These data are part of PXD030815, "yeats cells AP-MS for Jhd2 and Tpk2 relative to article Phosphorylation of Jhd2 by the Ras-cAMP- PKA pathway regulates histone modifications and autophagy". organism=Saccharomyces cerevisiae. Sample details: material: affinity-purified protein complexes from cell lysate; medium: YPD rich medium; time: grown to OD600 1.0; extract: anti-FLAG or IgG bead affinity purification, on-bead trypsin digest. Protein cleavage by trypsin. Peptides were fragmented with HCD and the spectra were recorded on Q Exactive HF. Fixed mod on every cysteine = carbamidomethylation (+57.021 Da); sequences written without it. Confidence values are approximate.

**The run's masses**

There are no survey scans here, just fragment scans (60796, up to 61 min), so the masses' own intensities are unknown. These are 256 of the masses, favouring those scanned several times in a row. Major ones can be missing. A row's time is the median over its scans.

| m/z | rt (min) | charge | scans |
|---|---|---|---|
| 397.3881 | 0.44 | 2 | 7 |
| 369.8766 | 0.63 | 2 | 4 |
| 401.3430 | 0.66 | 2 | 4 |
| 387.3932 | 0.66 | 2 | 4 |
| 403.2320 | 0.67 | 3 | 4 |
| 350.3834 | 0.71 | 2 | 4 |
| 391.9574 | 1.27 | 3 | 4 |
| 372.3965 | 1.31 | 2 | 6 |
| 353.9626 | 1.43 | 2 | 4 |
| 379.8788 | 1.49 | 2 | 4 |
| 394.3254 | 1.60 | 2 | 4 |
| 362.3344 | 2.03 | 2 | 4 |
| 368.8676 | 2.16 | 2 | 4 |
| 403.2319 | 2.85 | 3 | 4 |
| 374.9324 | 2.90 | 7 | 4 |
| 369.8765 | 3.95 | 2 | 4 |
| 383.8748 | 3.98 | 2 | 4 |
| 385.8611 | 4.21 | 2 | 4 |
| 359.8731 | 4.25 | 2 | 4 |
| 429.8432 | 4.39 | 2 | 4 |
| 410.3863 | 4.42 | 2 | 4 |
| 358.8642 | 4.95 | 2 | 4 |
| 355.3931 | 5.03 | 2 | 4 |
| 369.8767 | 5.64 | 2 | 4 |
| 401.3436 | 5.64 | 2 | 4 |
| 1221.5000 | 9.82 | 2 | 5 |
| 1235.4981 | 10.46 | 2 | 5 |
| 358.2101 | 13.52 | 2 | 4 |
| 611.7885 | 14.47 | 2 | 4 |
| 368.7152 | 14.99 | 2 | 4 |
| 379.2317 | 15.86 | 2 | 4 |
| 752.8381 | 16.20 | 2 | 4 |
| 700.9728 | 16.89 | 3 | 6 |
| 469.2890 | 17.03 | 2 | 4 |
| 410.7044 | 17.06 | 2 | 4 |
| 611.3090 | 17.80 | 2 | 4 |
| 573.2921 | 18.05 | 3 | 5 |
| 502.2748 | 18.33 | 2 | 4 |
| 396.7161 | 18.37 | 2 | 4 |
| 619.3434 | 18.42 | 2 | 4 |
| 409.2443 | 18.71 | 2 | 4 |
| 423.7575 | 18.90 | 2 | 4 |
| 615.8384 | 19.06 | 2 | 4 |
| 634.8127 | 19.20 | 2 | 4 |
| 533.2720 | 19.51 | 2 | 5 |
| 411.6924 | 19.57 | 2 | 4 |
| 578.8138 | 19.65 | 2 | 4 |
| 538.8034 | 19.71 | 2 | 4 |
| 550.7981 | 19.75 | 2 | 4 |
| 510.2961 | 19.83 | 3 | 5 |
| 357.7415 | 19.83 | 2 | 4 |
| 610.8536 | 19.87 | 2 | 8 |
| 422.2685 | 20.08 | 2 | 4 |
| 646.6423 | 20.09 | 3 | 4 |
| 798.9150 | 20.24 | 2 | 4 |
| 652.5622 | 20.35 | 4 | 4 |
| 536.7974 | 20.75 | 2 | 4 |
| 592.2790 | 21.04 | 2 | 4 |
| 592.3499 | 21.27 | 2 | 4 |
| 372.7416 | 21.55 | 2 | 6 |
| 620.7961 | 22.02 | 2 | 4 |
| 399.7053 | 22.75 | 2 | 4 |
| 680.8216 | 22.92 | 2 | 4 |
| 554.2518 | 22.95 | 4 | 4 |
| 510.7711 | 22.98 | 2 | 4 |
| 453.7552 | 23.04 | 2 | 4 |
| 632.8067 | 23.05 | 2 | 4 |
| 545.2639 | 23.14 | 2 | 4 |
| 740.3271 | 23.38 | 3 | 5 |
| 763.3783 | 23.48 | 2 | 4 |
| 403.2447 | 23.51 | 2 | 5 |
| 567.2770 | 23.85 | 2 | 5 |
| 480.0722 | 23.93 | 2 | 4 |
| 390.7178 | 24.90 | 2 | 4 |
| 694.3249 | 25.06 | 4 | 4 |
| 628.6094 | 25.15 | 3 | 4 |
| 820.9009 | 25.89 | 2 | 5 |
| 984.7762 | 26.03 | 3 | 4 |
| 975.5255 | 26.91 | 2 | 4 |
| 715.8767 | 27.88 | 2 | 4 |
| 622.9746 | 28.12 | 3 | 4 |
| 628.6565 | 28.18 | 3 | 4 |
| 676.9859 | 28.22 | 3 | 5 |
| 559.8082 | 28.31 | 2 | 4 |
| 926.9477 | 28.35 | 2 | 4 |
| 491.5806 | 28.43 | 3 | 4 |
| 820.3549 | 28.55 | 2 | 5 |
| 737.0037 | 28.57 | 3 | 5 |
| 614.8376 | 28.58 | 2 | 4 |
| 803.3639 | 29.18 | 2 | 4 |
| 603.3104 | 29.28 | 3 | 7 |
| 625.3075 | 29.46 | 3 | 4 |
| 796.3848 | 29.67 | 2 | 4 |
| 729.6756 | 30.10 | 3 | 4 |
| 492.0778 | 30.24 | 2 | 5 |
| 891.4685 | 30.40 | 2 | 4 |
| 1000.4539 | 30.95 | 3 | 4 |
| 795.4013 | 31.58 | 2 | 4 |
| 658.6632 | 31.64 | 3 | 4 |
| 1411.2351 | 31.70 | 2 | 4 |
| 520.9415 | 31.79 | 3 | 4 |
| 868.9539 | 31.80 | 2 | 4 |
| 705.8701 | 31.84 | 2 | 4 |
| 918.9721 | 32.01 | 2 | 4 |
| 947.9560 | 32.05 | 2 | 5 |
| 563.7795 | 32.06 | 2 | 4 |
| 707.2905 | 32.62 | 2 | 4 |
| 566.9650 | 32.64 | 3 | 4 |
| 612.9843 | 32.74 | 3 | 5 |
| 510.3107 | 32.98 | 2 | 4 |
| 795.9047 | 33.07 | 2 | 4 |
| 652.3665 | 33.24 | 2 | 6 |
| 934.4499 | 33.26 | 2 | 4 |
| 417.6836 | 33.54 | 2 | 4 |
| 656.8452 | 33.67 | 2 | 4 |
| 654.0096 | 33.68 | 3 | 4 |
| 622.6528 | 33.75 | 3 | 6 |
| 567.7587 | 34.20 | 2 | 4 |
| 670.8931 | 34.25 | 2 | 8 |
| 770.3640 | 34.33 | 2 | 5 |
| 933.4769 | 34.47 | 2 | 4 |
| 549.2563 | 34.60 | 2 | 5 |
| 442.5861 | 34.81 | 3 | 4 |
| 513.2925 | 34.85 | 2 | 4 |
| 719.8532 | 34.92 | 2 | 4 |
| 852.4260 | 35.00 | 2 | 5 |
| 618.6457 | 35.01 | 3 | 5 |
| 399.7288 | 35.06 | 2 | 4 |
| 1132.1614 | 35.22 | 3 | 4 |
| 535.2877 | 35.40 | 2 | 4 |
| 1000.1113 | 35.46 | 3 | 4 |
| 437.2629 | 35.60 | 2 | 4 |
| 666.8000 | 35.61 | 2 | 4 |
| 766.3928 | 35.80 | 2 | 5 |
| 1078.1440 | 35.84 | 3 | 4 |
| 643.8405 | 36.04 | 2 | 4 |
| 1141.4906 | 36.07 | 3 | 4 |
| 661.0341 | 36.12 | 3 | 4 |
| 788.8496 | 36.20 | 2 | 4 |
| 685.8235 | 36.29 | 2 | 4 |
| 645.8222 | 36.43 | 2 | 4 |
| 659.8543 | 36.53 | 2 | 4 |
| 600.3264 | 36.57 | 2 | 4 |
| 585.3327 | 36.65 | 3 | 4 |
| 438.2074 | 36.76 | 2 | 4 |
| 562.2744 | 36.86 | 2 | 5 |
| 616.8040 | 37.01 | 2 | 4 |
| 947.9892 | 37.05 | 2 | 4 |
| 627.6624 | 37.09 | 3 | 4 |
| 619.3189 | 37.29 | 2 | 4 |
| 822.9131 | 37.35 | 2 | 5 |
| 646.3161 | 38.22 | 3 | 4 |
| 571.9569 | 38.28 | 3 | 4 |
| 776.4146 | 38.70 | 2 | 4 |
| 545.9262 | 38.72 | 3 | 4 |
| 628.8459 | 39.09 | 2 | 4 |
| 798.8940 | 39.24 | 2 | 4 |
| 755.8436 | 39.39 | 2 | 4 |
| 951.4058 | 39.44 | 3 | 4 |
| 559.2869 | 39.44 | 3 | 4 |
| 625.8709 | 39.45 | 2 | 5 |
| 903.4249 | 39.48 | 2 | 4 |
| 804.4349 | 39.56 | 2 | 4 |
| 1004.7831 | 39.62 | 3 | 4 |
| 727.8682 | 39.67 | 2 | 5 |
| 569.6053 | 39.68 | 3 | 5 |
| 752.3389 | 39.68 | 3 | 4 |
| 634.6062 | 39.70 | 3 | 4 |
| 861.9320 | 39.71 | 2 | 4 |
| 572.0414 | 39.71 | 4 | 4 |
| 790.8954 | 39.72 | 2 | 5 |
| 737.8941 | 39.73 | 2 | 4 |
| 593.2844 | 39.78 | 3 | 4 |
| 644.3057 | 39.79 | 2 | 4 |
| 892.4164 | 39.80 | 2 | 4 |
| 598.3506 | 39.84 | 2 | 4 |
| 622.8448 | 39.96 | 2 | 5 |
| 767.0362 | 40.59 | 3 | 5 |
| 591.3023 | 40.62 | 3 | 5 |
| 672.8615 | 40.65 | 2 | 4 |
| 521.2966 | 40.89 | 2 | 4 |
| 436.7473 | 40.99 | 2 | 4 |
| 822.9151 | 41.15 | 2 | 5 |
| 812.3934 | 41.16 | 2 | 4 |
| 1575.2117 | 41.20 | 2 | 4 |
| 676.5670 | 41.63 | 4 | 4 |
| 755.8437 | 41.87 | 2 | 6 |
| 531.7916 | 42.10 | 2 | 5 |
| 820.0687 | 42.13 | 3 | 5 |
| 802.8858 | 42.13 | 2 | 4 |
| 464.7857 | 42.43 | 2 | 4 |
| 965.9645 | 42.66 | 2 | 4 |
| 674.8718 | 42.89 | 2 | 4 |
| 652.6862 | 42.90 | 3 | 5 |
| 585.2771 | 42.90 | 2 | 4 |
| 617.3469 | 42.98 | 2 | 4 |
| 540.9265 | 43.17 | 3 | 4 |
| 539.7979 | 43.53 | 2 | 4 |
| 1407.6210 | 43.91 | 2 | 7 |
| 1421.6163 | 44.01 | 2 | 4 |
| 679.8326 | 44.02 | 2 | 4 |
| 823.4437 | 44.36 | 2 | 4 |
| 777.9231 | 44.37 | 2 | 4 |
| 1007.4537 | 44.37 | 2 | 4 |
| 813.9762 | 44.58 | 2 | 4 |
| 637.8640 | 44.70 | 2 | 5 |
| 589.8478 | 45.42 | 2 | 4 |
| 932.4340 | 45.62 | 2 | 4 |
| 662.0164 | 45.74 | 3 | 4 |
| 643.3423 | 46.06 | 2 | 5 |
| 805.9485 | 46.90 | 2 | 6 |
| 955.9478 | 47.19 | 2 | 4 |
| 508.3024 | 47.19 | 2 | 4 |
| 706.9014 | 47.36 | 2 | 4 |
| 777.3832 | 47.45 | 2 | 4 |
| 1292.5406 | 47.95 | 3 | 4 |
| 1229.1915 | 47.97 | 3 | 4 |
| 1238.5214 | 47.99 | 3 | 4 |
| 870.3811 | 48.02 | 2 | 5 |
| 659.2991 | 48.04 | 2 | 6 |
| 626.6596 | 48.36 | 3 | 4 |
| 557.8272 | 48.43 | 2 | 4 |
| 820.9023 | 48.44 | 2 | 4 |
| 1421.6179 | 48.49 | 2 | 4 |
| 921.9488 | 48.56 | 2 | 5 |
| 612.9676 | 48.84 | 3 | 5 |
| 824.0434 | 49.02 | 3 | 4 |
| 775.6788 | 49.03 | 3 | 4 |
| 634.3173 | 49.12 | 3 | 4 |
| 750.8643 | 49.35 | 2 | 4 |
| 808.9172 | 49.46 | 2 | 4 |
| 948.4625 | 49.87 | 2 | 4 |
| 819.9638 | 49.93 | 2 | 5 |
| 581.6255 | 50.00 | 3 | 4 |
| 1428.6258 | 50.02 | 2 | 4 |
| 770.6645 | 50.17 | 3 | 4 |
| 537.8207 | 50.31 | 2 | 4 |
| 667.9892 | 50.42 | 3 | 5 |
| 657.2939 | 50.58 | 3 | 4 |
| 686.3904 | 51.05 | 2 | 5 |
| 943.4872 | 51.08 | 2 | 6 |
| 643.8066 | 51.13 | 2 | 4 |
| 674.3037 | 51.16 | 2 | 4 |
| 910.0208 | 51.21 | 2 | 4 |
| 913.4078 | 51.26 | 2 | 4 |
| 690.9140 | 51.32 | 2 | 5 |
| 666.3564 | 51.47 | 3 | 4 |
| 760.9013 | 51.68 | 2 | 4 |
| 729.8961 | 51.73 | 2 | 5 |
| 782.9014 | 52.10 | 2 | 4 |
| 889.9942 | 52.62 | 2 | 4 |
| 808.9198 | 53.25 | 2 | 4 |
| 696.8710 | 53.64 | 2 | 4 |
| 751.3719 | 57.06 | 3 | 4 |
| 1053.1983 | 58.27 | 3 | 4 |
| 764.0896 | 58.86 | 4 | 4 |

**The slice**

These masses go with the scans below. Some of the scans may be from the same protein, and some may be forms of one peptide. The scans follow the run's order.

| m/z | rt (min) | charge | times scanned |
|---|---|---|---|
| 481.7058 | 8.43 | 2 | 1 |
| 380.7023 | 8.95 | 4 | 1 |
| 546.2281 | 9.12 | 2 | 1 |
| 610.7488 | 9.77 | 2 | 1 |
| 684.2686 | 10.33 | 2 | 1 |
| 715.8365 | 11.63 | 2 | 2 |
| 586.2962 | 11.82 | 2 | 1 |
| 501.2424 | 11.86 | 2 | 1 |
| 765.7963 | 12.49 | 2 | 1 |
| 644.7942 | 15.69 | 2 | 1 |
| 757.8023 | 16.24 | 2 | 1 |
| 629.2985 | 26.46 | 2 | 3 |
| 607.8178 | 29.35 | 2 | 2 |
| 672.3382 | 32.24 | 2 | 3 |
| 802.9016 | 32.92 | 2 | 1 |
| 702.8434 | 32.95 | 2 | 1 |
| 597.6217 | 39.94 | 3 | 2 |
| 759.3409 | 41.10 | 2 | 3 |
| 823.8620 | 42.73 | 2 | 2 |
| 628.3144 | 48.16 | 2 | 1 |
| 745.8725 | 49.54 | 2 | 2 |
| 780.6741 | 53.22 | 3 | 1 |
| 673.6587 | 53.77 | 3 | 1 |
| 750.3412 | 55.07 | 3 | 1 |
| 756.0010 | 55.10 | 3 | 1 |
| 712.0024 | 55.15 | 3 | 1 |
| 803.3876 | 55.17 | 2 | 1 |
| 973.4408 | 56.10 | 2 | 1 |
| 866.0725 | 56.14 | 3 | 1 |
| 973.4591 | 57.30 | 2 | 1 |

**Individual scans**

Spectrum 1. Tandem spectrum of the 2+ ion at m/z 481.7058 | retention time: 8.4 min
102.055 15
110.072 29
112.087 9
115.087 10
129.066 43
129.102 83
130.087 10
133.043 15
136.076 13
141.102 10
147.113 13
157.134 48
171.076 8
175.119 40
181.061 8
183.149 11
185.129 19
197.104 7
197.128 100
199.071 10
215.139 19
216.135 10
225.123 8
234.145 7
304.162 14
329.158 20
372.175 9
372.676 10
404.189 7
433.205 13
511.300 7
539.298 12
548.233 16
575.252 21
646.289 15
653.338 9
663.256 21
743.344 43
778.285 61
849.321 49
Candidate sequences: {"LADDDEER": "99%"}
Protein: Large ribosomal subunit protein uL18 (RPL5, P26321)
Peak annotations: 102.055 is immonium E, 112.087 is immonium R-17, 157.134 is a2, 175.119 is y1, 185.129 is b2, 304.162 is y2, 433.205 is y3, 548.233 is y4, 663.256 is y5, 778.285 is y6, 849.321 is y7

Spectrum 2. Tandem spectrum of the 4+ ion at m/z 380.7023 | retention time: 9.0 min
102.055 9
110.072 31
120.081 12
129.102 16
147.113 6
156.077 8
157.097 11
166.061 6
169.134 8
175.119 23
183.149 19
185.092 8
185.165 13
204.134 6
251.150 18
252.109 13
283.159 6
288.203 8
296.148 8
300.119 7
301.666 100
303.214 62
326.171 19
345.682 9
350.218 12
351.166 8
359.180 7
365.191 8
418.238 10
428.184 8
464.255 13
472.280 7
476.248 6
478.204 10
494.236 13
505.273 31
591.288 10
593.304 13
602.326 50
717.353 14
Candidate sequences: {"VIHNEPIDPSDKR": "99%"}
Protein: Long-chain-fatty-acid--CoA ligase 4 (FAA4, P47912)
Peak annotations: 102.055 is immonium E, 110.072 is immonium H, 157.097 is int(PS-28), 175.119 is y1, 185.092 is int(PS), 185.165 is a2, 251.150 is int(IH), 252.109 is int(HN), 300.119 is int(DPS), 301.666 is y5^2+, 303.214 is y2, 326.171 is int(PID), 345.682 is b6^2+, 350.218 is b3, 359.180 is y6^2+, 365.191 is int(IHN), 418.238 is y3, 478.204 is int(HNEP), 494.236 is int(IHNE), 505.273 is y4, 593.304 is b5, 602.326 is y5, 717.353 is y6

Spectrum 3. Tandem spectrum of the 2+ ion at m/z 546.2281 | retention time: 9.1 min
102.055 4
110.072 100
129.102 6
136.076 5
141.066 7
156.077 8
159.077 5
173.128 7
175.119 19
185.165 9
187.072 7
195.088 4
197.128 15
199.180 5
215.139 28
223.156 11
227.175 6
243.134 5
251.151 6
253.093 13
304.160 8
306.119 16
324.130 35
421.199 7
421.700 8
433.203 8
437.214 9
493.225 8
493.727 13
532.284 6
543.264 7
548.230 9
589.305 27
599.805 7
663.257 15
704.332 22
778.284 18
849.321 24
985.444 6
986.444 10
Against scan 1, this peptide measures about 129.04 Da heavier. Recurring here: scan 1's y1, y2, y3, y4, y5, y6 and y7.
Candidate sequences: {"ELADDDEER": "99%"}
Protein: Large ribosomal subunit protein uL18 (RPL5, P26321)
Peak annotations: 102.055 is a1, 175.119 is y1, 215.139 is a2, 243.134 is b2, 304.160 is y2, 433.203 is y3, 548.230 is y4, 663.257 is y5, 778.284 is y6, 849.321 is y7

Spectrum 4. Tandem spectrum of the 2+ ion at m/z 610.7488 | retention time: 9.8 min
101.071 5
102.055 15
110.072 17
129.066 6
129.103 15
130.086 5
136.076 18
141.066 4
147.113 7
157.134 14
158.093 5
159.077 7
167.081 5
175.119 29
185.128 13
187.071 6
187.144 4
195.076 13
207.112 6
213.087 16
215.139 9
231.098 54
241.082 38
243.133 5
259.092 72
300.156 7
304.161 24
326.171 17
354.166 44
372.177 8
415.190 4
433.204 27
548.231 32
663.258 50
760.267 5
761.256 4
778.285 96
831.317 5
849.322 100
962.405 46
Against scan 3, this peptide measures about 129.04 Da heavier. Shared peaks include that scan's y1, y2, y3, y4, y5, y6 and y7. Shifted by that mass: that scan's b2 to 372.177 (b3 here).
Candidate sequences: {"EELADDDEER": "99%"}
Protein: Large ribosomal subunit protein uL18 (RPL5, P26321)
Peak annotations: 102.055 is a1, 157.134 is int(LA-28), 158.093 is y1-17, 159.077 is int(AD-28), 175.119 is y1, 185.128 is int(LA), 187.071 is int(AD), 215.139 is int(EL-28), 231.098 is a2, 241.082 is b2-18, 243.133 is int(EL), 259.092 is b2, 300.156 is int(LAD), 304.161 is y2, 354.166 is b3-18, 372.177 is b3, 415.190 is y3-18, 433.204 is y3, 548.231 is y4, 663.258 is y5, 760.267 is y6-18, 761.256 is y6-17, 778.285 is y6, 831.317 is y7-18, 849.322 is y7, 962.405 is y8

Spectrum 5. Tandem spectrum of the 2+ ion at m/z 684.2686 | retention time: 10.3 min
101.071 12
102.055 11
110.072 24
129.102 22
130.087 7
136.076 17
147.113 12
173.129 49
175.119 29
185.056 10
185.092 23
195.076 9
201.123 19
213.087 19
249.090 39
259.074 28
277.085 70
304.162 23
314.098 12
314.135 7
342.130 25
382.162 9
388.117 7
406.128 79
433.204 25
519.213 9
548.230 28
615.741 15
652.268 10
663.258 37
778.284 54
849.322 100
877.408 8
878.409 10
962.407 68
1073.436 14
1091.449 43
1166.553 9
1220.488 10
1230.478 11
Relative to scan 4, the neutral mass is about 147.04 Da heavier. Shared peaks include scan 4's y1, y2, y3, y4, y5, y6, y7 and y8. Moved by the same mass: scan 4's b2 to 406.128 (b3 here), b3 to 519.213 (b4 here).
Candidate sequences: {"M(ox)EELADDDEER": "99%"}
Protein: Large ribosomal subunit protein uL18 (RPL5, P26321)
Peak annotations: 102.055 is immonium E, 175.119 is y1, 213.087 is b2-64, 249.090 is a2, 259.074 is b2-18, 277.085 is b2, 304.162 is y2, 342.130 is b3-64, 388.117 is b3-18, 406.128 is b3, 433.204 is y3, 519.213 is b4, 548.230 is y4, 652.268 is p-64^2+, 663.258 is y5, 778.284 is y6, 849.322 is y7, 962.407 is y8, 1073.436 is y9-18, 1091.449 is y9, 1220.488 is y10

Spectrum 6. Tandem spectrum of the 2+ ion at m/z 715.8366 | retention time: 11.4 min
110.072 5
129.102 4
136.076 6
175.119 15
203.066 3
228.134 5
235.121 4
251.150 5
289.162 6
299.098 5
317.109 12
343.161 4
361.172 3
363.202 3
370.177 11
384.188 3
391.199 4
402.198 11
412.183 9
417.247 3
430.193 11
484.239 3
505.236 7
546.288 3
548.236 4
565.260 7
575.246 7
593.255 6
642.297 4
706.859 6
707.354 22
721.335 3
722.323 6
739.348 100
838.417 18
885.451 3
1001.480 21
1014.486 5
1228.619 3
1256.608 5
Candidate sequences: {"SDGGLYVPHSENR": "99%"}
Protein: Large ribosomal subunit protein uL18 (RPL5, P26321)
Peak annotations: 110.072 is immonium H, 136.076 is immonium Y, 175.119 is y1, 203.066 is b2, 228.134 is int(GGL), 235.121 is int(PH), 289.162 is y2, 299.098 is b4-18, 317.109 is b4, 343.161 is int(DGGL), 361.172 is y6-18^2+, 370.177 is y6^2+, 391.199 is int(GGLY), 402.198 is a5, 412.183 is b5-18, 430.193 is b5, 505.236 is y4, 565.260 is a6, 575.246 is b6-18, 593.255 is b6, 642.297 is y5, 721.335 is y6-18, 722.323 is y6-17, 739.348 is y6, 838.417 is y7, 1001.480 is y8

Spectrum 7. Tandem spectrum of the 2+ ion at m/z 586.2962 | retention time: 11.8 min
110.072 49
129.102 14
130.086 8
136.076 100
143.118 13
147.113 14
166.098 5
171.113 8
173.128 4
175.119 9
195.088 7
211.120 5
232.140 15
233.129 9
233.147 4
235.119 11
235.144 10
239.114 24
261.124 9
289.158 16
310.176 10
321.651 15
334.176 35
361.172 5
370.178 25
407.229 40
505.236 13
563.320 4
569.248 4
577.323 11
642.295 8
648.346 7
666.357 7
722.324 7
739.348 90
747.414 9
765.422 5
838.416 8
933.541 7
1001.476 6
Compared with scan 6, this peptide measures about 259.08 Da lighter. The peaks in common include that scan's y1, y4, y5, y6, y6^2+, y7 and y8. Shifted by that mass: that scan's b5 to 171.113 (b2 here), b6 to 334.176 (b3 here).
Candidate sequences: {"GLYVPHSENR": "99%"}
Protein: Large ribosomal subunit protein uL18 (RPL5, P26321)
Peak annotations: 110.072 is immonium H, 136.076 is immonium Y, 143.118 is a2, 171.113 is b2, 175.119 is y1, 235.119 is int(PH), 321.651 is y5^2+, 334.176 is b3, 361.172 is y6-18^2+, 370.178 is y6^2+, 505.236 is y4, 642.295 is y5, 722.324 is y6-17, 739.348 is y6, 838.416 is y7, 1001.476 is y8

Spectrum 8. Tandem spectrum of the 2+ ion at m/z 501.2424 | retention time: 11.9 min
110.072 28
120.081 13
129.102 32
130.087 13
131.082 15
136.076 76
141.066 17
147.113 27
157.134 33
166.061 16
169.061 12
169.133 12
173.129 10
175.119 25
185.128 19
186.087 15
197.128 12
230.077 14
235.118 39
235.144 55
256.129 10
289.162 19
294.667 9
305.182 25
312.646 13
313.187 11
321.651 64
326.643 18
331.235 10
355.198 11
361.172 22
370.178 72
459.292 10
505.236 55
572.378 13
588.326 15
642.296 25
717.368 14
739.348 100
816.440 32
Relative to scan 7, this peptide measures about 170.11 Da lighter. Recurring here: scan 7's y1, y4, y5, y5^2+, y6 and y6^2+.
Candidate sequences: {"YVPHSENR": "99%"}
Protein: Large ribosomal subunit protein uL18 (RPL5, P26321)
Peak annotations: 110.072 is immonium H, 136.076 is immonium Y, 169.133 is int(VP-28), 175.119 is y1, 197.128 is int(VP), 235.118 is int(PH), 235.144 is a2, 289.162 is y2, 312.646 is y5-18^2+, 321.651 is y5^2+, 361.172 is y6-18^2+, 370.178 is y6^2+, 505.236 is y4, 642.296 is y5, 739.348 is y6

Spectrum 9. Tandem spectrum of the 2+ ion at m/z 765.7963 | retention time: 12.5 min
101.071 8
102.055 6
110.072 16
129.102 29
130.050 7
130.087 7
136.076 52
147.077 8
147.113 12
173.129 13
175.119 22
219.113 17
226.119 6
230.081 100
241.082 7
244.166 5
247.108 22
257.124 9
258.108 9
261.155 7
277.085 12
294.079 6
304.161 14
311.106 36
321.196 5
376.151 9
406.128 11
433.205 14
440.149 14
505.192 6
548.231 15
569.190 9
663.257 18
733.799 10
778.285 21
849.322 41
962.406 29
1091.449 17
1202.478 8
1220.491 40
Relative to scan 5, the neutral mass is about 163.06 Da heavier. The peaks in common include scan 5's y3, y4, y5, y6, y7, y8, y9 and y10. Shifted by that mass: that scan's b2 to 440.149 (b3 here), b3 to 569.190 (b4 here).
Candidate sequences: {"YM(ox)EELADDDEER": "99%"}
Protein: Large ribosomal subunit protein uL18 (RPL5, P26321)
Peak annotations: 102.055 is immonium E, 136.076 is immonium Y, 175.119 is y1, 247.108 is b2-64, 277.085 is int(M(ox)E), 304.161 is y2, 311.106 is b2, 376.151 is b3-64, 406.128 is int(M(ox)EE), 433.205 is y3, 440.149 is b3, 505.192 is b4-64, 548.231 is y4, 569.190 is b4, 663.257 is y5, 733.799 is p-64^2+, 778.285 is y6, 849.322 is y7, 962.406 is y8, 1091.449 is y9, 1202.478 is y10-18, 1220.491 is y10

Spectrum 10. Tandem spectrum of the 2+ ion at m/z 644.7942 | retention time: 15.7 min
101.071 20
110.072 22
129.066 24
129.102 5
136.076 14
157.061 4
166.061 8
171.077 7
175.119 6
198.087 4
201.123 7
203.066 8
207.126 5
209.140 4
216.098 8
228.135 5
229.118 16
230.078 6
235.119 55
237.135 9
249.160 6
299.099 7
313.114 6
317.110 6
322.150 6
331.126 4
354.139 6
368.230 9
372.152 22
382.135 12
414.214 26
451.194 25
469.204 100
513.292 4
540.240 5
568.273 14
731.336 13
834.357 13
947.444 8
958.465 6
Candidate sequences: {"GASDGGLYVPHSE": "99%"}
Protein: Large ribosomal subunit protein uL18 (RPL5, P26321)
Peak annotations: 101.071 is a2, 110.072 is immonium H, 129.066 is b2, 136.076 is immonium Y, 198.087 is b3-18, 203.066 is int(SD), 207.126 is int(PH-28), 216.098 is b3, 228.135 is int(GGL), 230.078 is int(DGG), 235.119 is int(PH), 313.114 is b4-18, 317.110 is int(SDGG), 322.150 is int(PHS), 331.126 is b4, 354.139 is y3-18, 372.152 is y3, 451.194 is y4-18, 469.204 is y4, 540.240 is b7-18, 568.273 is y5, 731.336 is y6, 958.465 is y9

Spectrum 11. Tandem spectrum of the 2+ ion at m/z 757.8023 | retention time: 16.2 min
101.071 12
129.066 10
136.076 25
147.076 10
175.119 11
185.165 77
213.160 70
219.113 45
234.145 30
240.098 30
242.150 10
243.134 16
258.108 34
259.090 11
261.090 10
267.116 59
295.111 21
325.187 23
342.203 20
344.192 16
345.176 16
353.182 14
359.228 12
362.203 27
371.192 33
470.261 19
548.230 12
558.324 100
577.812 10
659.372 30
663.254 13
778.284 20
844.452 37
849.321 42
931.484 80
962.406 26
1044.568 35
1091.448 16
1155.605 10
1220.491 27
Relative to scan 9, the neutral mass is about 15.99 Da lighter. Recurring here: that scan's y1, y4, y5, y6, y7, y8, y9 and y10. Shifted by that mass: scan 9's b2 to 295.111.
Candidate sequences: {"YMEELADDDEER": "99%"}
Protein: Large ribosomal subunit protein uL18 (RPL5, P26321)
Peak annotations: 136.076 is immonium Y, 175.119 is y1, 267.116 is a2, 295.111 is b2, 548.230 is y4, 663.254 is y5, 778.284 is y6, 849.321 is y7, 962.406 is y8, 1091.448 is y9, 1220.491 is y10

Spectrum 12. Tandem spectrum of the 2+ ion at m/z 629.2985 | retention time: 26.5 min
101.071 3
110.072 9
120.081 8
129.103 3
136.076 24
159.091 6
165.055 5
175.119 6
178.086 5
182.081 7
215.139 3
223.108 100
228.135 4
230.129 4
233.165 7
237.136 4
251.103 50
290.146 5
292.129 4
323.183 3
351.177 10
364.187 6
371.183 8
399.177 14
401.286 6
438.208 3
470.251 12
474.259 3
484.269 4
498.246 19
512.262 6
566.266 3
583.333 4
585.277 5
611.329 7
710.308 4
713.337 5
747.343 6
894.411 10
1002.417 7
Candidate sequences: {"SYIFGGHVSQY": "70%"}
Protein: Large ribosomal subunit protein uL18 (RPL5, P26321), if the peptide is right
Peak annotations: 101.071 is immonium Q, 110.072 is immonium H, 120.081 is immonium F, 136.076 is immonium Y, 182.081 is y1, 223.108 is a2, 237.136 is int(HV), 251.103 is b2, 292.129 is y2-18, 351.177 is int(GGHV), 364.187 is b3, 399.177 is int(FGGH), 747.343 is y7, 894.411 is y8

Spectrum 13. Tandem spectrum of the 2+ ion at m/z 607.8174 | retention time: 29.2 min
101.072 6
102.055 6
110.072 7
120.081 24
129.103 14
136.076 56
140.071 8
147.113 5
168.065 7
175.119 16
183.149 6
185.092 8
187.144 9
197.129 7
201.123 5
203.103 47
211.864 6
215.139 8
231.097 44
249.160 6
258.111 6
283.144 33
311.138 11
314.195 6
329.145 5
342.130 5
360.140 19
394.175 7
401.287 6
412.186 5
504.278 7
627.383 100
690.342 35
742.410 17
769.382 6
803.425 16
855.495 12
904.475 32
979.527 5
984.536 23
Candidate sequences: {"TEEIDPELLR": "99%"}
Protein: Large ribosomal subunit protein uL18 (RPL5, P26321)
Peak annotations: 102.055 is immonium E, 175.119 is y1, 203.103 is a2, 231.097 is b2, 314.195 is y5^2+, 342.130 is b3-18, 360.140 is b3, 401.287 is y3, 627.383 is y5, 742.410 is y6, 855.495 is y7, 984.536 is y8

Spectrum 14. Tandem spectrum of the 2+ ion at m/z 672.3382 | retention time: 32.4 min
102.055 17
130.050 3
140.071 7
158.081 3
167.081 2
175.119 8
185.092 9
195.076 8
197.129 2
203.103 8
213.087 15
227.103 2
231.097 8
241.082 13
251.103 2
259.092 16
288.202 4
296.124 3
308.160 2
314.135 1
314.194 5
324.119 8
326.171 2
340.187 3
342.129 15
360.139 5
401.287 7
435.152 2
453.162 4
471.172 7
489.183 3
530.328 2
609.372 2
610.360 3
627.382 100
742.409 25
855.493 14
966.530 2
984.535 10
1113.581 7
Against scan 13, this peptide measures about 129.04 Da heavier. Recurring here: that scan's y1, y3, y5, y5^2+, y6, y7 and y8. Moved by the same mass: scan 13's b2 to 360.139 (b3 here), b3 to 489.183 (b4 here).
Candidate sequences: {"ETEEIDPELLR": "99%"}
Protein: Large ribosomal subunit protein uL18 (RPL5, P26321)
Peak annotations: 102.055 is a1, 175.119 is y1, 203.103 is a2, 213.087 is b2-18, 227.103 is int(PE), 231.097 is b2, 241.082 is int(EE-18), 259.092 is int(EE), 288.202 is y2, 314.194 is y5^2+, 326.171 is int(IDP), 340.187 is int(PEL), 342.129 is b3-18, 360.139 is b3, 401.287 is y3, 471.172 is b4-18, 489.183 is b4, 530.328 is y4, 609.372 is y5-18, 610.360 is y5-17, 627.382 is y5, 742.409 is y6, 855.493 is y7, 966.530 is y8-18, 984.535 is y8, 1113.581 is y9

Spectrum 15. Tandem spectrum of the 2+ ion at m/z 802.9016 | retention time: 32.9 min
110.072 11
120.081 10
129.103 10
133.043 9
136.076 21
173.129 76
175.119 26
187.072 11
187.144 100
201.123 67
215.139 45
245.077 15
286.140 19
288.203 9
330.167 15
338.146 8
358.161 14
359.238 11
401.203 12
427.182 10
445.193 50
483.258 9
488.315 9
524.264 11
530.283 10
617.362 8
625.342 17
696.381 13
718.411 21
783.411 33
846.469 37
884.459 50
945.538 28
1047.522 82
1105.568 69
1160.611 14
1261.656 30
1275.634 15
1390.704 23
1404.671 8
Candidate sequences: {"SLEDIYTSAHEAIR": "99%"}
Protein: Large ribosomal subunit protein uL18 (RPL5, P26321)
Peak annotations: 110.072 is immonium H, 136.076 is immonium Y, 173.129 is a2, 175.119 is y1, 201.123 is b2, 245.077 is int(ED), 288.203 is y2, 330.167 is b3, 338.146 is int(AHE), 358.161 is int(LED), 359.238 is y3, 427.182 is b4-18, 445.193 is b4, 524.264 is y9^2+, 625.342 is y5, 696.381 is y6, 783.411 is y7, 884.459 is y8, 1047.522 is y9, 1160.611 is y10, 1275.634 is y11, 1404.671 is y12

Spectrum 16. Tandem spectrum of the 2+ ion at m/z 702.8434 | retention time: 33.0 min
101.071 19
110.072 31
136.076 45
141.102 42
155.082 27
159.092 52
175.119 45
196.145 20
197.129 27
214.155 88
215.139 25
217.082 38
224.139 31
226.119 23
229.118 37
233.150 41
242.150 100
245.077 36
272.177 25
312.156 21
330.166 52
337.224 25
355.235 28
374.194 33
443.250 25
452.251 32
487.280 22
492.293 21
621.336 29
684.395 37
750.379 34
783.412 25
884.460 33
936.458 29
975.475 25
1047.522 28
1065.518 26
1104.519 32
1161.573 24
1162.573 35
Compared with scan 15, the neutral mass is about 200.12 Da lighter. The peaks in common include scan 15's y1, y7, y8 and y9. Moved by the same mass: that scan's b4 to 245.077 (b2 here).
Candidate sequences: {"EDIYTSAHEAIR": "70%"}
Protein: Large ribosomal subunit protein uL18 (RPL5, P26321), if the peptide is right
Peak annotations: 110.072 is immonium H, 136.076 is immonium Y, 175.119 is y1, 217.082 is a2, 245.077 is b2, 330.166 is a3, 783.412 is y7, 884.460 is y8, 1047.522 is y9

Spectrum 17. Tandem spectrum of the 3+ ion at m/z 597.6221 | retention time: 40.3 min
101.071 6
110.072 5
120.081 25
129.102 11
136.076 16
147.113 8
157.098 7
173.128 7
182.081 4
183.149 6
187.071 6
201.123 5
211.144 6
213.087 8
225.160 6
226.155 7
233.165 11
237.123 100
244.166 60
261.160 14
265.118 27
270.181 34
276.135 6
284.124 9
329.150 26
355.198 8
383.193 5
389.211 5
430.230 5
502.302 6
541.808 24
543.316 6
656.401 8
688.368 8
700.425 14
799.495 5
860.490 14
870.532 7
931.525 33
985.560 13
Candidate sequences: no confident match

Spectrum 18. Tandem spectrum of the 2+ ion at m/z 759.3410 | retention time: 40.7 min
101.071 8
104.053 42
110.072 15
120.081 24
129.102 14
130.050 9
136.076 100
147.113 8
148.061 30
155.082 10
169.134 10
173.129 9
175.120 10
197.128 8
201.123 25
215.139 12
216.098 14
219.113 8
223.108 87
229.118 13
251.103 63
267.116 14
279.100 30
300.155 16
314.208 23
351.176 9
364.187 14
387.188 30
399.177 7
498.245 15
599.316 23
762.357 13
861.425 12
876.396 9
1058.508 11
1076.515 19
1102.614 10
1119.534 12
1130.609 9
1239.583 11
Candidate sequences: {"SYIFGGHVSQYME": "99%"}
Protein: Large ribosomal subunit protein uL18 (RPL5, P26321)
Peak annotations: 101.071 is immonium Q, 104.053 is immonium M, 110.072 is immonium H, 120.081 is immonium F, 130.050 is y1-18, 136.076 is immonium Y, 148.061 is y1, 216.098 is int(SQ), 223.108 is a2, 251.103 is b2, 279.100 is y2, 351.176 is int(GGHV), 364.187 is b3, 399.177 is int(FGGH), 762.357 is b7, 861.425 is b8, 1058.508 is b10-18, 1076.515 is b10, 1239.583 is b11

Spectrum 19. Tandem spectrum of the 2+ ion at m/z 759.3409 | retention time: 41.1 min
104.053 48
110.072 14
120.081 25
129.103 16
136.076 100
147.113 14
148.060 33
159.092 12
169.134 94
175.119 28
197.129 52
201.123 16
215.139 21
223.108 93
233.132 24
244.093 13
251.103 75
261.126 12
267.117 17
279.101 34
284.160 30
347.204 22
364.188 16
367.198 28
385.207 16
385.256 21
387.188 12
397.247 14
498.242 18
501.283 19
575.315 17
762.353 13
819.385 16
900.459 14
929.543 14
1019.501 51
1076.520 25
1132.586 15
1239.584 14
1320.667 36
The same precursor as scan 18 and at about the same time. Shared peaks include scan 18's b2, b3, b7, b10, b11, y1 and y2.
Candidate sequences: {"SYIFGGHVSQYME": "99%"}
Protein: Large ribosomal subunit protein uL18 (RPL5, P26321)
Peak annotations: 104.053 is immonium M, 110.072 is immonium H, 120.081 is immonium F, 136.076 is immonium Y, 148.060 is y1, 223.108 is a2, 251.103 is b2, 279.101 is y2, 364.188 is b3, 762.353 is b7, 1076.520 is b10, 1239.584 is b11

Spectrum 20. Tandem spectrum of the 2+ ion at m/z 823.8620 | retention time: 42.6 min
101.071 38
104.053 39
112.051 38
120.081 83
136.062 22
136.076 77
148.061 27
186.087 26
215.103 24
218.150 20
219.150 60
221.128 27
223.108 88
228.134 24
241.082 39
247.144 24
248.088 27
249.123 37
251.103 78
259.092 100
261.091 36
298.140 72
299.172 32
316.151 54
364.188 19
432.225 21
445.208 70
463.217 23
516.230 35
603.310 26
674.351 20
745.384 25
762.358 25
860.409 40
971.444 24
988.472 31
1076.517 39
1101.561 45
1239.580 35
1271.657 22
Compared with scan 18, the neutral mass is about 129.04 Da heavier. Recurring here: scan 18's b2, b3, b7, b10, b11 and y1.
Candidate sequences: {"SYIFGGHVSQYMEE": "85%"}
Protein: Large ribosomal subunit protein uL18 (RPL5, P26321)
Peak annotations: 101.071 is immonium Q, 104.053 is immonium M, 120.081 is immonium F, 136.076 is immonium Y, 148.061 is y1, 223.108 is a2, 251.103 is b2, 259.092 is y2-18, 364.188 is b3, 762.358 is b7, 1076.517 is b10, 1239.580 is b11

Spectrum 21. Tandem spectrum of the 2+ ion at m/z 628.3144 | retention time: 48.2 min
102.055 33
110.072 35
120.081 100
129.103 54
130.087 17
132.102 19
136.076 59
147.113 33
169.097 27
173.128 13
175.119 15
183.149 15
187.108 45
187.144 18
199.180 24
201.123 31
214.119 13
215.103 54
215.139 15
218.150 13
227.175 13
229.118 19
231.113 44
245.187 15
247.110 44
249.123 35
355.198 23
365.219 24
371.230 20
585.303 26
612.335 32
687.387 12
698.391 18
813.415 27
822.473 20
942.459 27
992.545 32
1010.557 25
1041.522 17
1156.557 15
Candidate sequences: {"VDVEDLGYFAK": "99%"}
Protein: Long-chain-fatty-acid--CoA ligase 4 (FAA4, P47912)
Peak annotations: 102.055 is immonium E, 120.081 is immonium F, 129.103 is y1-18, 130.087 is y1-17, 136.076 is immonium Y, 147.113 is y1, 187.108 is a2, 201.123 is y2-17, 215.103 is b2, 218.150 is y2, 229.118 is int(VE), 365.219 is y3, 585.303 is y5, 698.391 is y6, 813.415 is y7, 942.459 is y8, 1041.522 is y9, 1156.557 is y10

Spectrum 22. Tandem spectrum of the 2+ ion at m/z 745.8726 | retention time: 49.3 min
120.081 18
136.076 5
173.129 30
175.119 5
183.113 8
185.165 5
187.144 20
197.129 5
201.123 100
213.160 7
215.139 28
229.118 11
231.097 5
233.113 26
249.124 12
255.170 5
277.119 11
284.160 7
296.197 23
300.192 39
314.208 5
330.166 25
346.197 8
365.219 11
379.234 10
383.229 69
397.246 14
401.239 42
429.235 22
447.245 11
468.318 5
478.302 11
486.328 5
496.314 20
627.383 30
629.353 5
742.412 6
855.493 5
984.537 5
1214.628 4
Relative to scan 14, the neutral mass is about 147.07 Da heavier. The peaks in common include scan 14's y1, y5, y6, y7 and y8.
Candidate sequences: {"FETEEIDPELLR": "90%"}
Protein: Large ribosomal subunit protein uL18 (RPL5, P26321)
Peak annotations: 120.081 is immonium F, 175.119 is y1, 249.124 is a2, 277.119 is b2, 627.383 is y5, 742.412 is y6, 855.493 is y7, 984.537 is y8, 1214.628 is y10

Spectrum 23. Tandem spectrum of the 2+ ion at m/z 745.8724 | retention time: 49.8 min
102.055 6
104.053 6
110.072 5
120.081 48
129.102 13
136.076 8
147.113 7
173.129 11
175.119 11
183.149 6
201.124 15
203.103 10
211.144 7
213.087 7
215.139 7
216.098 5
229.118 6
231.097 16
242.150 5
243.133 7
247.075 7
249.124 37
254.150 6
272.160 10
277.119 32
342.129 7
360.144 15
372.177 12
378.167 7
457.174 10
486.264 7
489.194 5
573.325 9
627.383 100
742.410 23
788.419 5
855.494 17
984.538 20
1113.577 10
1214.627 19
The same precursor as scan 22 and at about the same time. Shared peaks include scan 22's b2, y1, y5, y6, y7, y8 and y10.
Candidate sequences: {"FETEEIDPELLR": "99%"}
Protein: Large ribosomal subunit protein uL18 (RPL5, P26321)
Peak annotations: 102.055 is immonium E, 120.081 is immonium F, 175.119 is y1, 201.124 is int(ID-28), 203.103 is int(ET-28), 213.087 is int(DP), 215.139 is int(EI-28), 229.118 is int(ID), 231.097 is int(ET), 243.133 is int(EI), 249.124 is a2, 277.119 is b2, 342.129 is int(DPE), 360.144 is int(ETE), 372.177 is int(EEI), 378.167 is b3, 489.194 is b4-18, 627.383 is y5, 742.410 is y6, 855.494 is y7, 984.538 is y8, 1113.577 is y9, 1214.627 is y10

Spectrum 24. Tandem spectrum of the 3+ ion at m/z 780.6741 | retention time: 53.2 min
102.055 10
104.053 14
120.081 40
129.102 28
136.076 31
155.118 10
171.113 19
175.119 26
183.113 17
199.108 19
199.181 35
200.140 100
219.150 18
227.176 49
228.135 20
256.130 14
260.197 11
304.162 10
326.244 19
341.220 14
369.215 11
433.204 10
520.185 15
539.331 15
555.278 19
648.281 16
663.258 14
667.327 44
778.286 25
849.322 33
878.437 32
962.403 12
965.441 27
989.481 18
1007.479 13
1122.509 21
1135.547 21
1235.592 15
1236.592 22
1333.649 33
Against scan 11, this peptide measures about 825.41 Da heavier. Recurring here: scan 11's y1, y5, y6, y7 and y8.
Candidate sequences: {"IFGGHVSQYMEELADDDEER": "90%"}
Protein: Large ribosomal subunit protein uL18 (RPL5, P26321)
Peak annotations: 102.055 is immonium E, 104.053 is immonium M, 120.081 is immonium F, 136.076 is immonium Y, 175.119 is y1, 304.162 is y2, 433.204 is y3, 663.258 is y5, 778.286 is y6, 849.322 is y7, 962.403 is y8, 989.481 is b9

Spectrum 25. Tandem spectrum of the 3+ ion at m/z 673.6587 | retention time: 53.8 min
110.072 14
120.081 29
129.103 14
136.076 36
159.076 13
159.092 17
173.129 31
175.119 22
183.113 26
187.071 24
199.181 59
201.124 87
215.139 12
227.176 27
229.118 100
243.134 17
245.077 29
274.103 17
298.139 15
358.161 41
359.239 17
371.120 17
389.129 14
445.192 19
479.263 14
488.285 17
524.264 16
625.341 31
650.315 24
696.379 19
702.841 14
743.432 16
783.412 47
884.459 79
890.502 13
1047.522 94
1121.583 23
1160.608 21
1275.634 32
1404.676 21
Compared with scan 15, the neutral mass is about 414.17 Da heavier. Recurring here: scan 15's y6, y7, y8, y9, y9^2+, y10, y11 and y12.
Candidate sequences: {"IDADSLEDIYTSAHEAIR": "99%"}
Protein: Large ribosomal subunit protein uL18 (RPL5, P26321)
Peak annotations: 110.072 is immonium H, 136.076 is immonium Y, 159.076 is int(SA), 175.119 is y1, 187.071 is int(DA), 201.124 is a2, 215.139 is int(LE-28), 229.118 is b2, 243.134 is int(LE), 245.077 is int(ED), 274.103 is int(ADS), 358.161 is int(LED), 359.239 is y3, 389.129 is int(DADS), 445.192 is int(DSLE), 488.285 is y4, 524.264 is y9^2+, 625.341 is y5, 696.379 is y6, 702.841 is y12^2+, 783.412 is y7, 884.459 is y8, 1047.522 is y9, 1160.608 is y10, 1275.634 is y11, 1404.676 is y12

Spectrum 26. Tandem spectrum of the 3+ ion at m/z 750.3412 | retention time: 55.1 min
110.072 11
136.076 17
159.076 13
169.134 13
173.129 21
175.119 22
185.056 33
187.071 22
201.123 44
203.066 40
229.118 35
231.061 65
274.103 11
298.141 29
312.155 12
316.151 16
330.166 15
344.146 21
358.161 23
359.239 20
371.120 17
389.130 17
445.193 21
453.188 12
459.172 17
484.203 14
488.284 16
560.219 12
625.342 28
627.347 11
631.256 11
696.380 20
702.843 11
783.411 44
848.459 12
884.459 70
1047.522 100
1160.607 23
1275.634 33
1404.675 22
Against scan 25, this peptide measures about 230.05 Da heavier. Recurring here: that scan's y6, y7, y8, y9, y10, y11, y12 and y12^2+. Shifted by that mass: that scan's b2 to 459.172 (b4 here).
Candidate sequences: {"DDIDADSLEDIYTSAHEAIR": "99%"}
Protein: Large ribosomal subunit protein uL18 (RPL5, P26321)
Peak annotations: 110.072 is immonium H, 136.076 is immonium Y, 159.076 is int(SA), 173.129 is int(SL-28), 175.119 is y1, 187.071 is int(DA), 201.123 is int(SL), 203.066 is a2, 229.118 is int(DI), 231.061 is b2, 274.103 is int(ADS), 312.155 is int(SLE-18), 316.151 is a3, 330.166 is int(SLE), 344.146 is b3, 358.161 is int(LED), 359.239 is y3, 389.130 is int(DADS), 445.193 is int(DSLE), 459.172 is b4, 488.284 is y4, 625.342 is y5, 696.380 is y6, 702.843 is y12^2+, 783.411 is y7, 884.459 is y8, 1047.522 is y9, 1160.607 is y10, 1275.634 is y11, 1404.675 is y12

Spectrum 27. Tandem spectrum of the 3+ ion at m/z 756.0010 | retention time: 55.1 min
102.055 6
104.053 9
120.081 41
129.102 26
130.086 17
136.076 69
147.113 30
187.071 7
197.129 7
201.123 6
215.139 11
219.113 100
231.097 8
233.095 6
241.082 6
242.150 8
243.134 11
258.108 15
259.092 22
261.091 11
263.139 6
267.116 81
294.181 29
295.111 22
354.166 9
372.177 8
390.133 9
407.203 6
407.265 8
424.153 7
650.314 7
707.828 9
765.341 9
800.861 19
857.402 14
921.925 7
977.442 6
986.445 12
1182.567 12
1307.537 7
Candidate sequences: {"YMEELADDDEERFSELFK": "99%"}
Protein: Large ribosomal subunit protein uL18 (RPL5, P26321)
Peak annotations: 102.055 is immonium E, 104.053 is immonium M, 120.081 is immonium F, 129.102 is y1-18, 130.086 is y1-17, 136.076 is immonium Y, 147.113 is y1, 187.071 is int(AD), 215.139 is int(EL-28), 231.097 is int(EE-28), 233.095 is int(ME-28), 241.082 is int(EE-18), 243.134 is int(EL), 259.092 is int(EE), 261.091 is int(ME), 267.116 is a2, 294.181 is y2, 295.111 is b2, 354.166 is int(EEL-18), 372.177 is int(EEL), 390.133 is int(MEE), 407.265 is y3, 424.153 is b3, 650.314 is y10^2+, 707.828 is y11^2+, 765.341 is y12^2+, 800.861 is y13^2+, 857.402 is y14^2+, 921.925 is y15^2+, 977.442 is y16-18^2+, 986.445 is y16^2+

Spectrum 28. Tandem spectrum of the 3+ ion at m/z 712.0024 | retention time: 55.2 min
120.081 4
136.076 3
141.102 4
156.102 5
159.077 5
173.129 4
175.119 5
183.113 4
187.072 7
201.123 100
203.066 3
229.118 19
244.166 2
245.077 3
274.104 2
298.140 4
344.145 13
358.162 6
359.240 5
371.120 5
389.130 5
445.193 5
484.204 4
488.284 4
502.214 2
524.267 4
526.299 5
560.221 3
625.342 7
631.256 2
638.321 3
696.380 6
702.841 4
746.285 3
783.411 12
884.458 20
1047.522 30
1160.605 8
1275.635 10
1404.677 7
Relative to scan 26, this peptide measures about 115.02 Da lighter. Shared peaks include that scan's y6, y7, y8, y9, y10, y11, y12 and y12^2+.
Candidate sequences: {"DIDADSLEDIYTSAHEAIR": "98%"}
Protein: Large ribosomal subunit protein uL18 (RPL5, P26321)
Peak annotations: 136.076 is immonium Y, 159.077 is int(SA), 175.119 is y1, 187.072 is int(DA), 201.123 is a2, 203.066 is int(DS), 229.118 is b2, 245.077 is int(ED), 274.104 is int(ADS), 344.145 is b3, 358.162 is int(LED), 359.240 is y3, 389.130 is int(DADS), 445.193 is int(DSLE), 488.284 is y4, 524.267 is y9^2+, 625.342 is y5, 638.321 is y11^2+, 696.380 is y6, 702.841 is y12^2+, 783.411 is y7, 884.458 is y8, 1047.522 is y9, 1160.605 is y10, 1275.635 is y11, 1404.677 is y12

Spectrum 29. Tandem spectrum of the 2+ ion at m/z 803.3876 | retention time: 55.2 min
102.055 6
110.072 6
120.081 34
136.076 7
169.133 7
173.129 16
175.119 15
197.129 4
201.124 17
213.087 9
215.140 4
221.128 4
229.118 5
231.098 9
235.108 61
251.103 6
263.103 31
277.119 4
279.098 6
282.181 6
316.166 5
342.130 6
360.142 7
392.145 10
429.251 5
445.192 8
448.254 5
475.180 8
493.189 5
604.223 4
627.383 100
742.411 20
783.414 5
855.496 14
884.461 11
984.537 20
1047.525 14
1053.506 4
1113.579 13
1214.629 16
Against scan 22, the neutral mass is about 115.03 Da heavier. Recurring here: scan 22's y1, y5, y6, y7, y8 and y10. Moved by the same mass: that scan's b2 to 392.145 (b3 here).
Candidate sequences: {"DFETEEIDPELLR": "99%"}
Protein: Large ribosomal subunit protein uL18 (RPL5, P26321)
Peak annotations: 102.055 is immonium E, 120.081 is immonium F, 175.119 is y1, 201.124 is int(ID-28), 213.087 is int(DP), 229.118 is int(ID), 231.098 is int(ET), 235.108 is a2, 263.103 is b2, 277.119 is int(FE), 342.130 is int(DPE), 360.142 is int(ETE), 392.145 is b3, 475.180 is b4-18, 493.189 is b4, 604.223 is b5-18, 627.383 is y5, 742.411 is y6, 855.496 is y7, 984.537 is y8, 1113.579 is y9, 1214.629 is y10

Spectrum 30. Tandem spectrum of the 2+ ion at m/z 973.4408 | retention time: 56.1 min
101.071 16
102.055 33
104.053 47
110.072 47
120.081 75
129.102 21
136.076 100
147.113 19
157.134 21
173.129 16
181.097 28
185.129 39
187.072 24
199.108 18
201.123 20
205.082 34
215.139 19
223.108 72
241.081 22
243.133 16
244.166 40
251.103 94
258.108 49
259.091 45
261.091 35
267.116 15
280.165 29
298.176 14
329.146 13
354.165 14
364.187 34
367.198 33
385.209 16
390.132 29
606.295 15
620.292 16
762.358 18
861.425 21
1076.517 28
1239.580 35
Against scan 20, the neutral mass is about 299.16 Da heavier. Recurring here: that scan's b2, b3, b7, b10 and b11.
Candidate sequences: {"SYIFGGHVSQYMEELAD": "75%"}
Protein: Large ribosomal subunit protein uL18 (RPL5, P26321), if the peptide is right
Peak annotations: 101.071 is immonium Q, 102.055 is immonium E, 104.053 is immonium M, 110.072 is immonium H, 120.081 is immonium F, 136.076 is immonium Y, 157.134 is int(LA-28), 185.129 is int(LA), 187.072 is y2-18, 205.082 is y2, 215.139 is int(EL-28), 223.108 is a2, 241.081 is int(EE-18), 243.133 is int(EL), 251.103 is b2, 259.091 is int(EE), 261.091 is int(ME), 364.187 is b3, 390.132 is int(MEE), 620.292 is b11^2+, 762.358 is b7, 861.425 is b8, 1076.517 is b10, 1239.580 is b11

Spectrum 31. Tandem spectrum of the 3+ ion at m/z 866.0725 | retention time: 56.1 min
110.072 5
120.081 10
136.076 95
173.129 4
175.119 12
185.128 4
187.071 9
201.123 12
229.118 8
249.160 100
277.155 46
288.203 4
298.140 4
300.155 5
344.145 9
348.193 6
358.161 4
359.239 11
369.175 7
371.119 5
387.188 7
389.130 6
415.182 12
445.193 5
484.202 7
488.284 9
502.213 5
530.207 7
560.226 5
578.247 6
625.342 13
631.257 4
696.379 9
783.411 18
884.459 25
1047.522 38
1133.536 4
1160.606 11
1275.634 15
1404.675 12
Against scan 26, this peptide measures about 347.19 Da heavier. Recurring here: that scan's y5, y6, y7, y8, y9, y10, y11 and y12. Shifted by that mass: that scan's b2 to 578.247 (b5 here).
Candidate sequences: {"YLADDIDADSLEDIYTSAHEAIR": "99%"}
Protein: Large ribosomal subunit protein uL18 (RPL5, P26321)
Peak annotations: 110.072 is immonium H, 136.076 is immonium Y, 173.129 is int(SL-28), 175.119 is y1, 185.128 is int(LA), 187.071 is int(AD), 201.123 is int(SL), 229.118 is int(DI), 249.160 is a2, 277.155 is b2, 288.203 is y2, 300.155 is int(LAD), 344.145 is int(DDI), 348.193 is b3, 358.161 is int(LED), 359.239 is y3, 387.188 is int(ADSL), 389.130 is int(DADS), 415.182 is int(LADD), 445.193 is int(DSLE), 488.284 is y4, 578.247 is b5, 625.342 is y5, 696.379 is y6, 783.411 is y7, 884.459 is y8, 1047.522 is y9, 1160.606 is y10, 1275.634 is y11, 1404.675 is y12

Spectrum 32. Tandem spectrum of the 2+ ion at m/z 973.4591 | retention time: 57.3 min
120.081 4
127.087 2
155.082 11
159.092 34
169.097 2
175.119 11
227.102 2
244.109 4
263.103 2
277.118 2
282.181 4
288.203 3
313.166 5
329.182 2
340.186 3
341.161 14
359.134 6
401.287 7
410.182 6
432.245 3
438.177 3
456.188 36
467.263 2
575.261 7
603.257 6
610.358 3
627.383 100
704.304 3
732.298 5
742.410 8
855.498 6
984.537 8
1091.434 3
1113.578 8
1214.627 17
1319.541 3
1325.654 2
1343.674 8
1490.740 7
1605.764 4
Relative to scan 29, the neutral mass is about 340.14 Da heavier. Recurring here: scan 29's y1, y5, y6, y7, y8, y9 and y10. Moved by the same mass: that scan's b2 to 603.257 (b5 here), b3 to 732.298 (b6 here).
Candidate sequences: {"PGWDFETEEIDPELLR": "99%"}
Protein: Large ribosomal subunit protein uL18 (RPL5, P26321)
Peak annotations: 120.081 is immonium F, 127.087 is a2, 155.082 is b2, 159.092 is immonium W, 175.119 is y1, 227.102 is int(PE), 244.109 is int(GW), 263.103 is int(DF), 277.118 is int(FE), 288.203 is y2, 313.166 is a3, 340.186 is int(PEL), 341.161 is b3, 359.134 is int(GWD), 401.287 is y3, 438.177 is b4-18, 456.188 is b4, 575.261 is a5, 603.257 is b5, 610.358 is y5-17, 627.383 is y5, 704.304 is a6, 732.298 is b6, 742.410 is y6, 855.498 is y7, 984.537 is y8, 1091.434 is b9, 1113.578 is y9, 1214.627 is y10, 1319.541 is b11, 1325.654 is y11-18, 1343.674 is y11, 1490.740 is y12, 1605.764 is y13

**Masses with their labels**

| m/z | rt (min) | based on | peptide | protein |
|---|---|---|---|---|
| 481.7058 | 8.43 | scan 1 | LADDDEER | RPL5 |
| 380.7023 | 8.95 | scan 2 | VIHNEPIDPSDKR | FAA4 |
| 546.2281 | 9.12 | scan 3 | ELADDDEER | RPL5 |
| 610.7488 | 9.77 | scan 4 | EELADDDEER | RPL5 |
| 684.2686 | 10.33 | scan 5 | M(ox)EELADDDEER | RPL5 |
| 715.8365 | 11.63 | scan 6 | SDGGLYVPHSENR | RPL5 |
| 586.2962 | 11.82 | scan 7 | GLYVPHSENR | RPL5 |
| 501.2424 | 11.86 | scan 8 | YVPHSENR | RPL5 |
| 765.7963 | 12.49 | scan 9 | YM(ox)EELADDDEER | RPL5 |
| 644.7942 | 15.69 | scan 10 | GASDGGLYVPHSE | RPL5 |
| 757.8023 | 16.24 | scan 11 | YMEELADDDEER | RPL5 |
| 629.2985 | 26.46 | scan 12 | SYIFGGHVSQY (uncertain) | RPL5, if the peptide is right |
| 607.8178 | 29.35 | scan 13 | TEEIDPELLR | RPL5 |
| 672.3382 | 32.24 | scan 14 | ETEEIDPELLR | RPL5 |
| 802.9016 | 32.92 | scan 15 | SLEDIYTSAHEAIR | RPL5 |
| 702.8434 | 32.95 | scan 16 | EDIYTSAHEAIR (uncertain) | RPL5, if the peptide is right |
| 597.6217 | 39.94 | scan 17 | unassigned | - |
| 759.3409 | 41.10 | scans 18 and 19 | SYIFGGHVSQYME | RPL5 |
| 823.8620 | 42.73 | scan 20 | SYIFGGHVSQYMEE | RPL5 |
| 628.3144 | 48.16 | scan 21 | VDVEDLGYFAK | FAA4 |
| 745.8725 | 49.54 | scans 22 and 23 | FETEEIDPELLR | RPL5 |
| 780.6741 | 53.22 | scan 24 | IFGGHVSQYMEELADDDEER | RPL5 |
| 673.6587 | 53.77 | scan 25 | IDADSLEDIYTSAHEAIR | RPL5 |
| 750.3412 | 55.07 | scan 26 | DDIDADSLEDIYTSAHEAIR | RPL5 |
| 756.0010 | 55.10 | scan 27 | YMEELADDDEERFSELFK | RPL5 |
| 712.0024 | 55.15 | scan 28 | DIDADSLEDIYTSAHEAIR | RPL5 |
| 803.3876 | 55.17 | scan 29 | DFETEEIDPELLR | RPL5 |
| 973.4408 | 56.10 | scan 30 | SYIFGGHVSQYMEELAD (uncertain) | RPL5, if the peptide is right |
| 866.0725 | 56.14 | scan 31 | YLADDIDADSLEDIYTSAHEAIR | RPL5 |
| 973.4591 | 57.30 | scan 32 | PGWDFETEEIDPELLR | RPL5 |

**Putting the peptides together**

- Scans 1, 3, 4, 5, 6, 7, 8, 9, 10, 11, 13, 14, 15, 18, 19, 20, 22, 23, 24, 25, 26, 27, 28, 29, 31 and 32: 23 peptides of Large ribosomal subunit protein uL18 (RPL5, P26321). These scans cover residues 165-179, 181-224 and 226-248 of its 297 residues. Scans 12, 16 and 30 may belong here too.
- Scans 2 and 21: 2 peptides of Long-chain-fatty-acid--CoA ligase 4 (FAA4, P47912). These scans cover residues 200-212 and 486-496 of its 694 residues.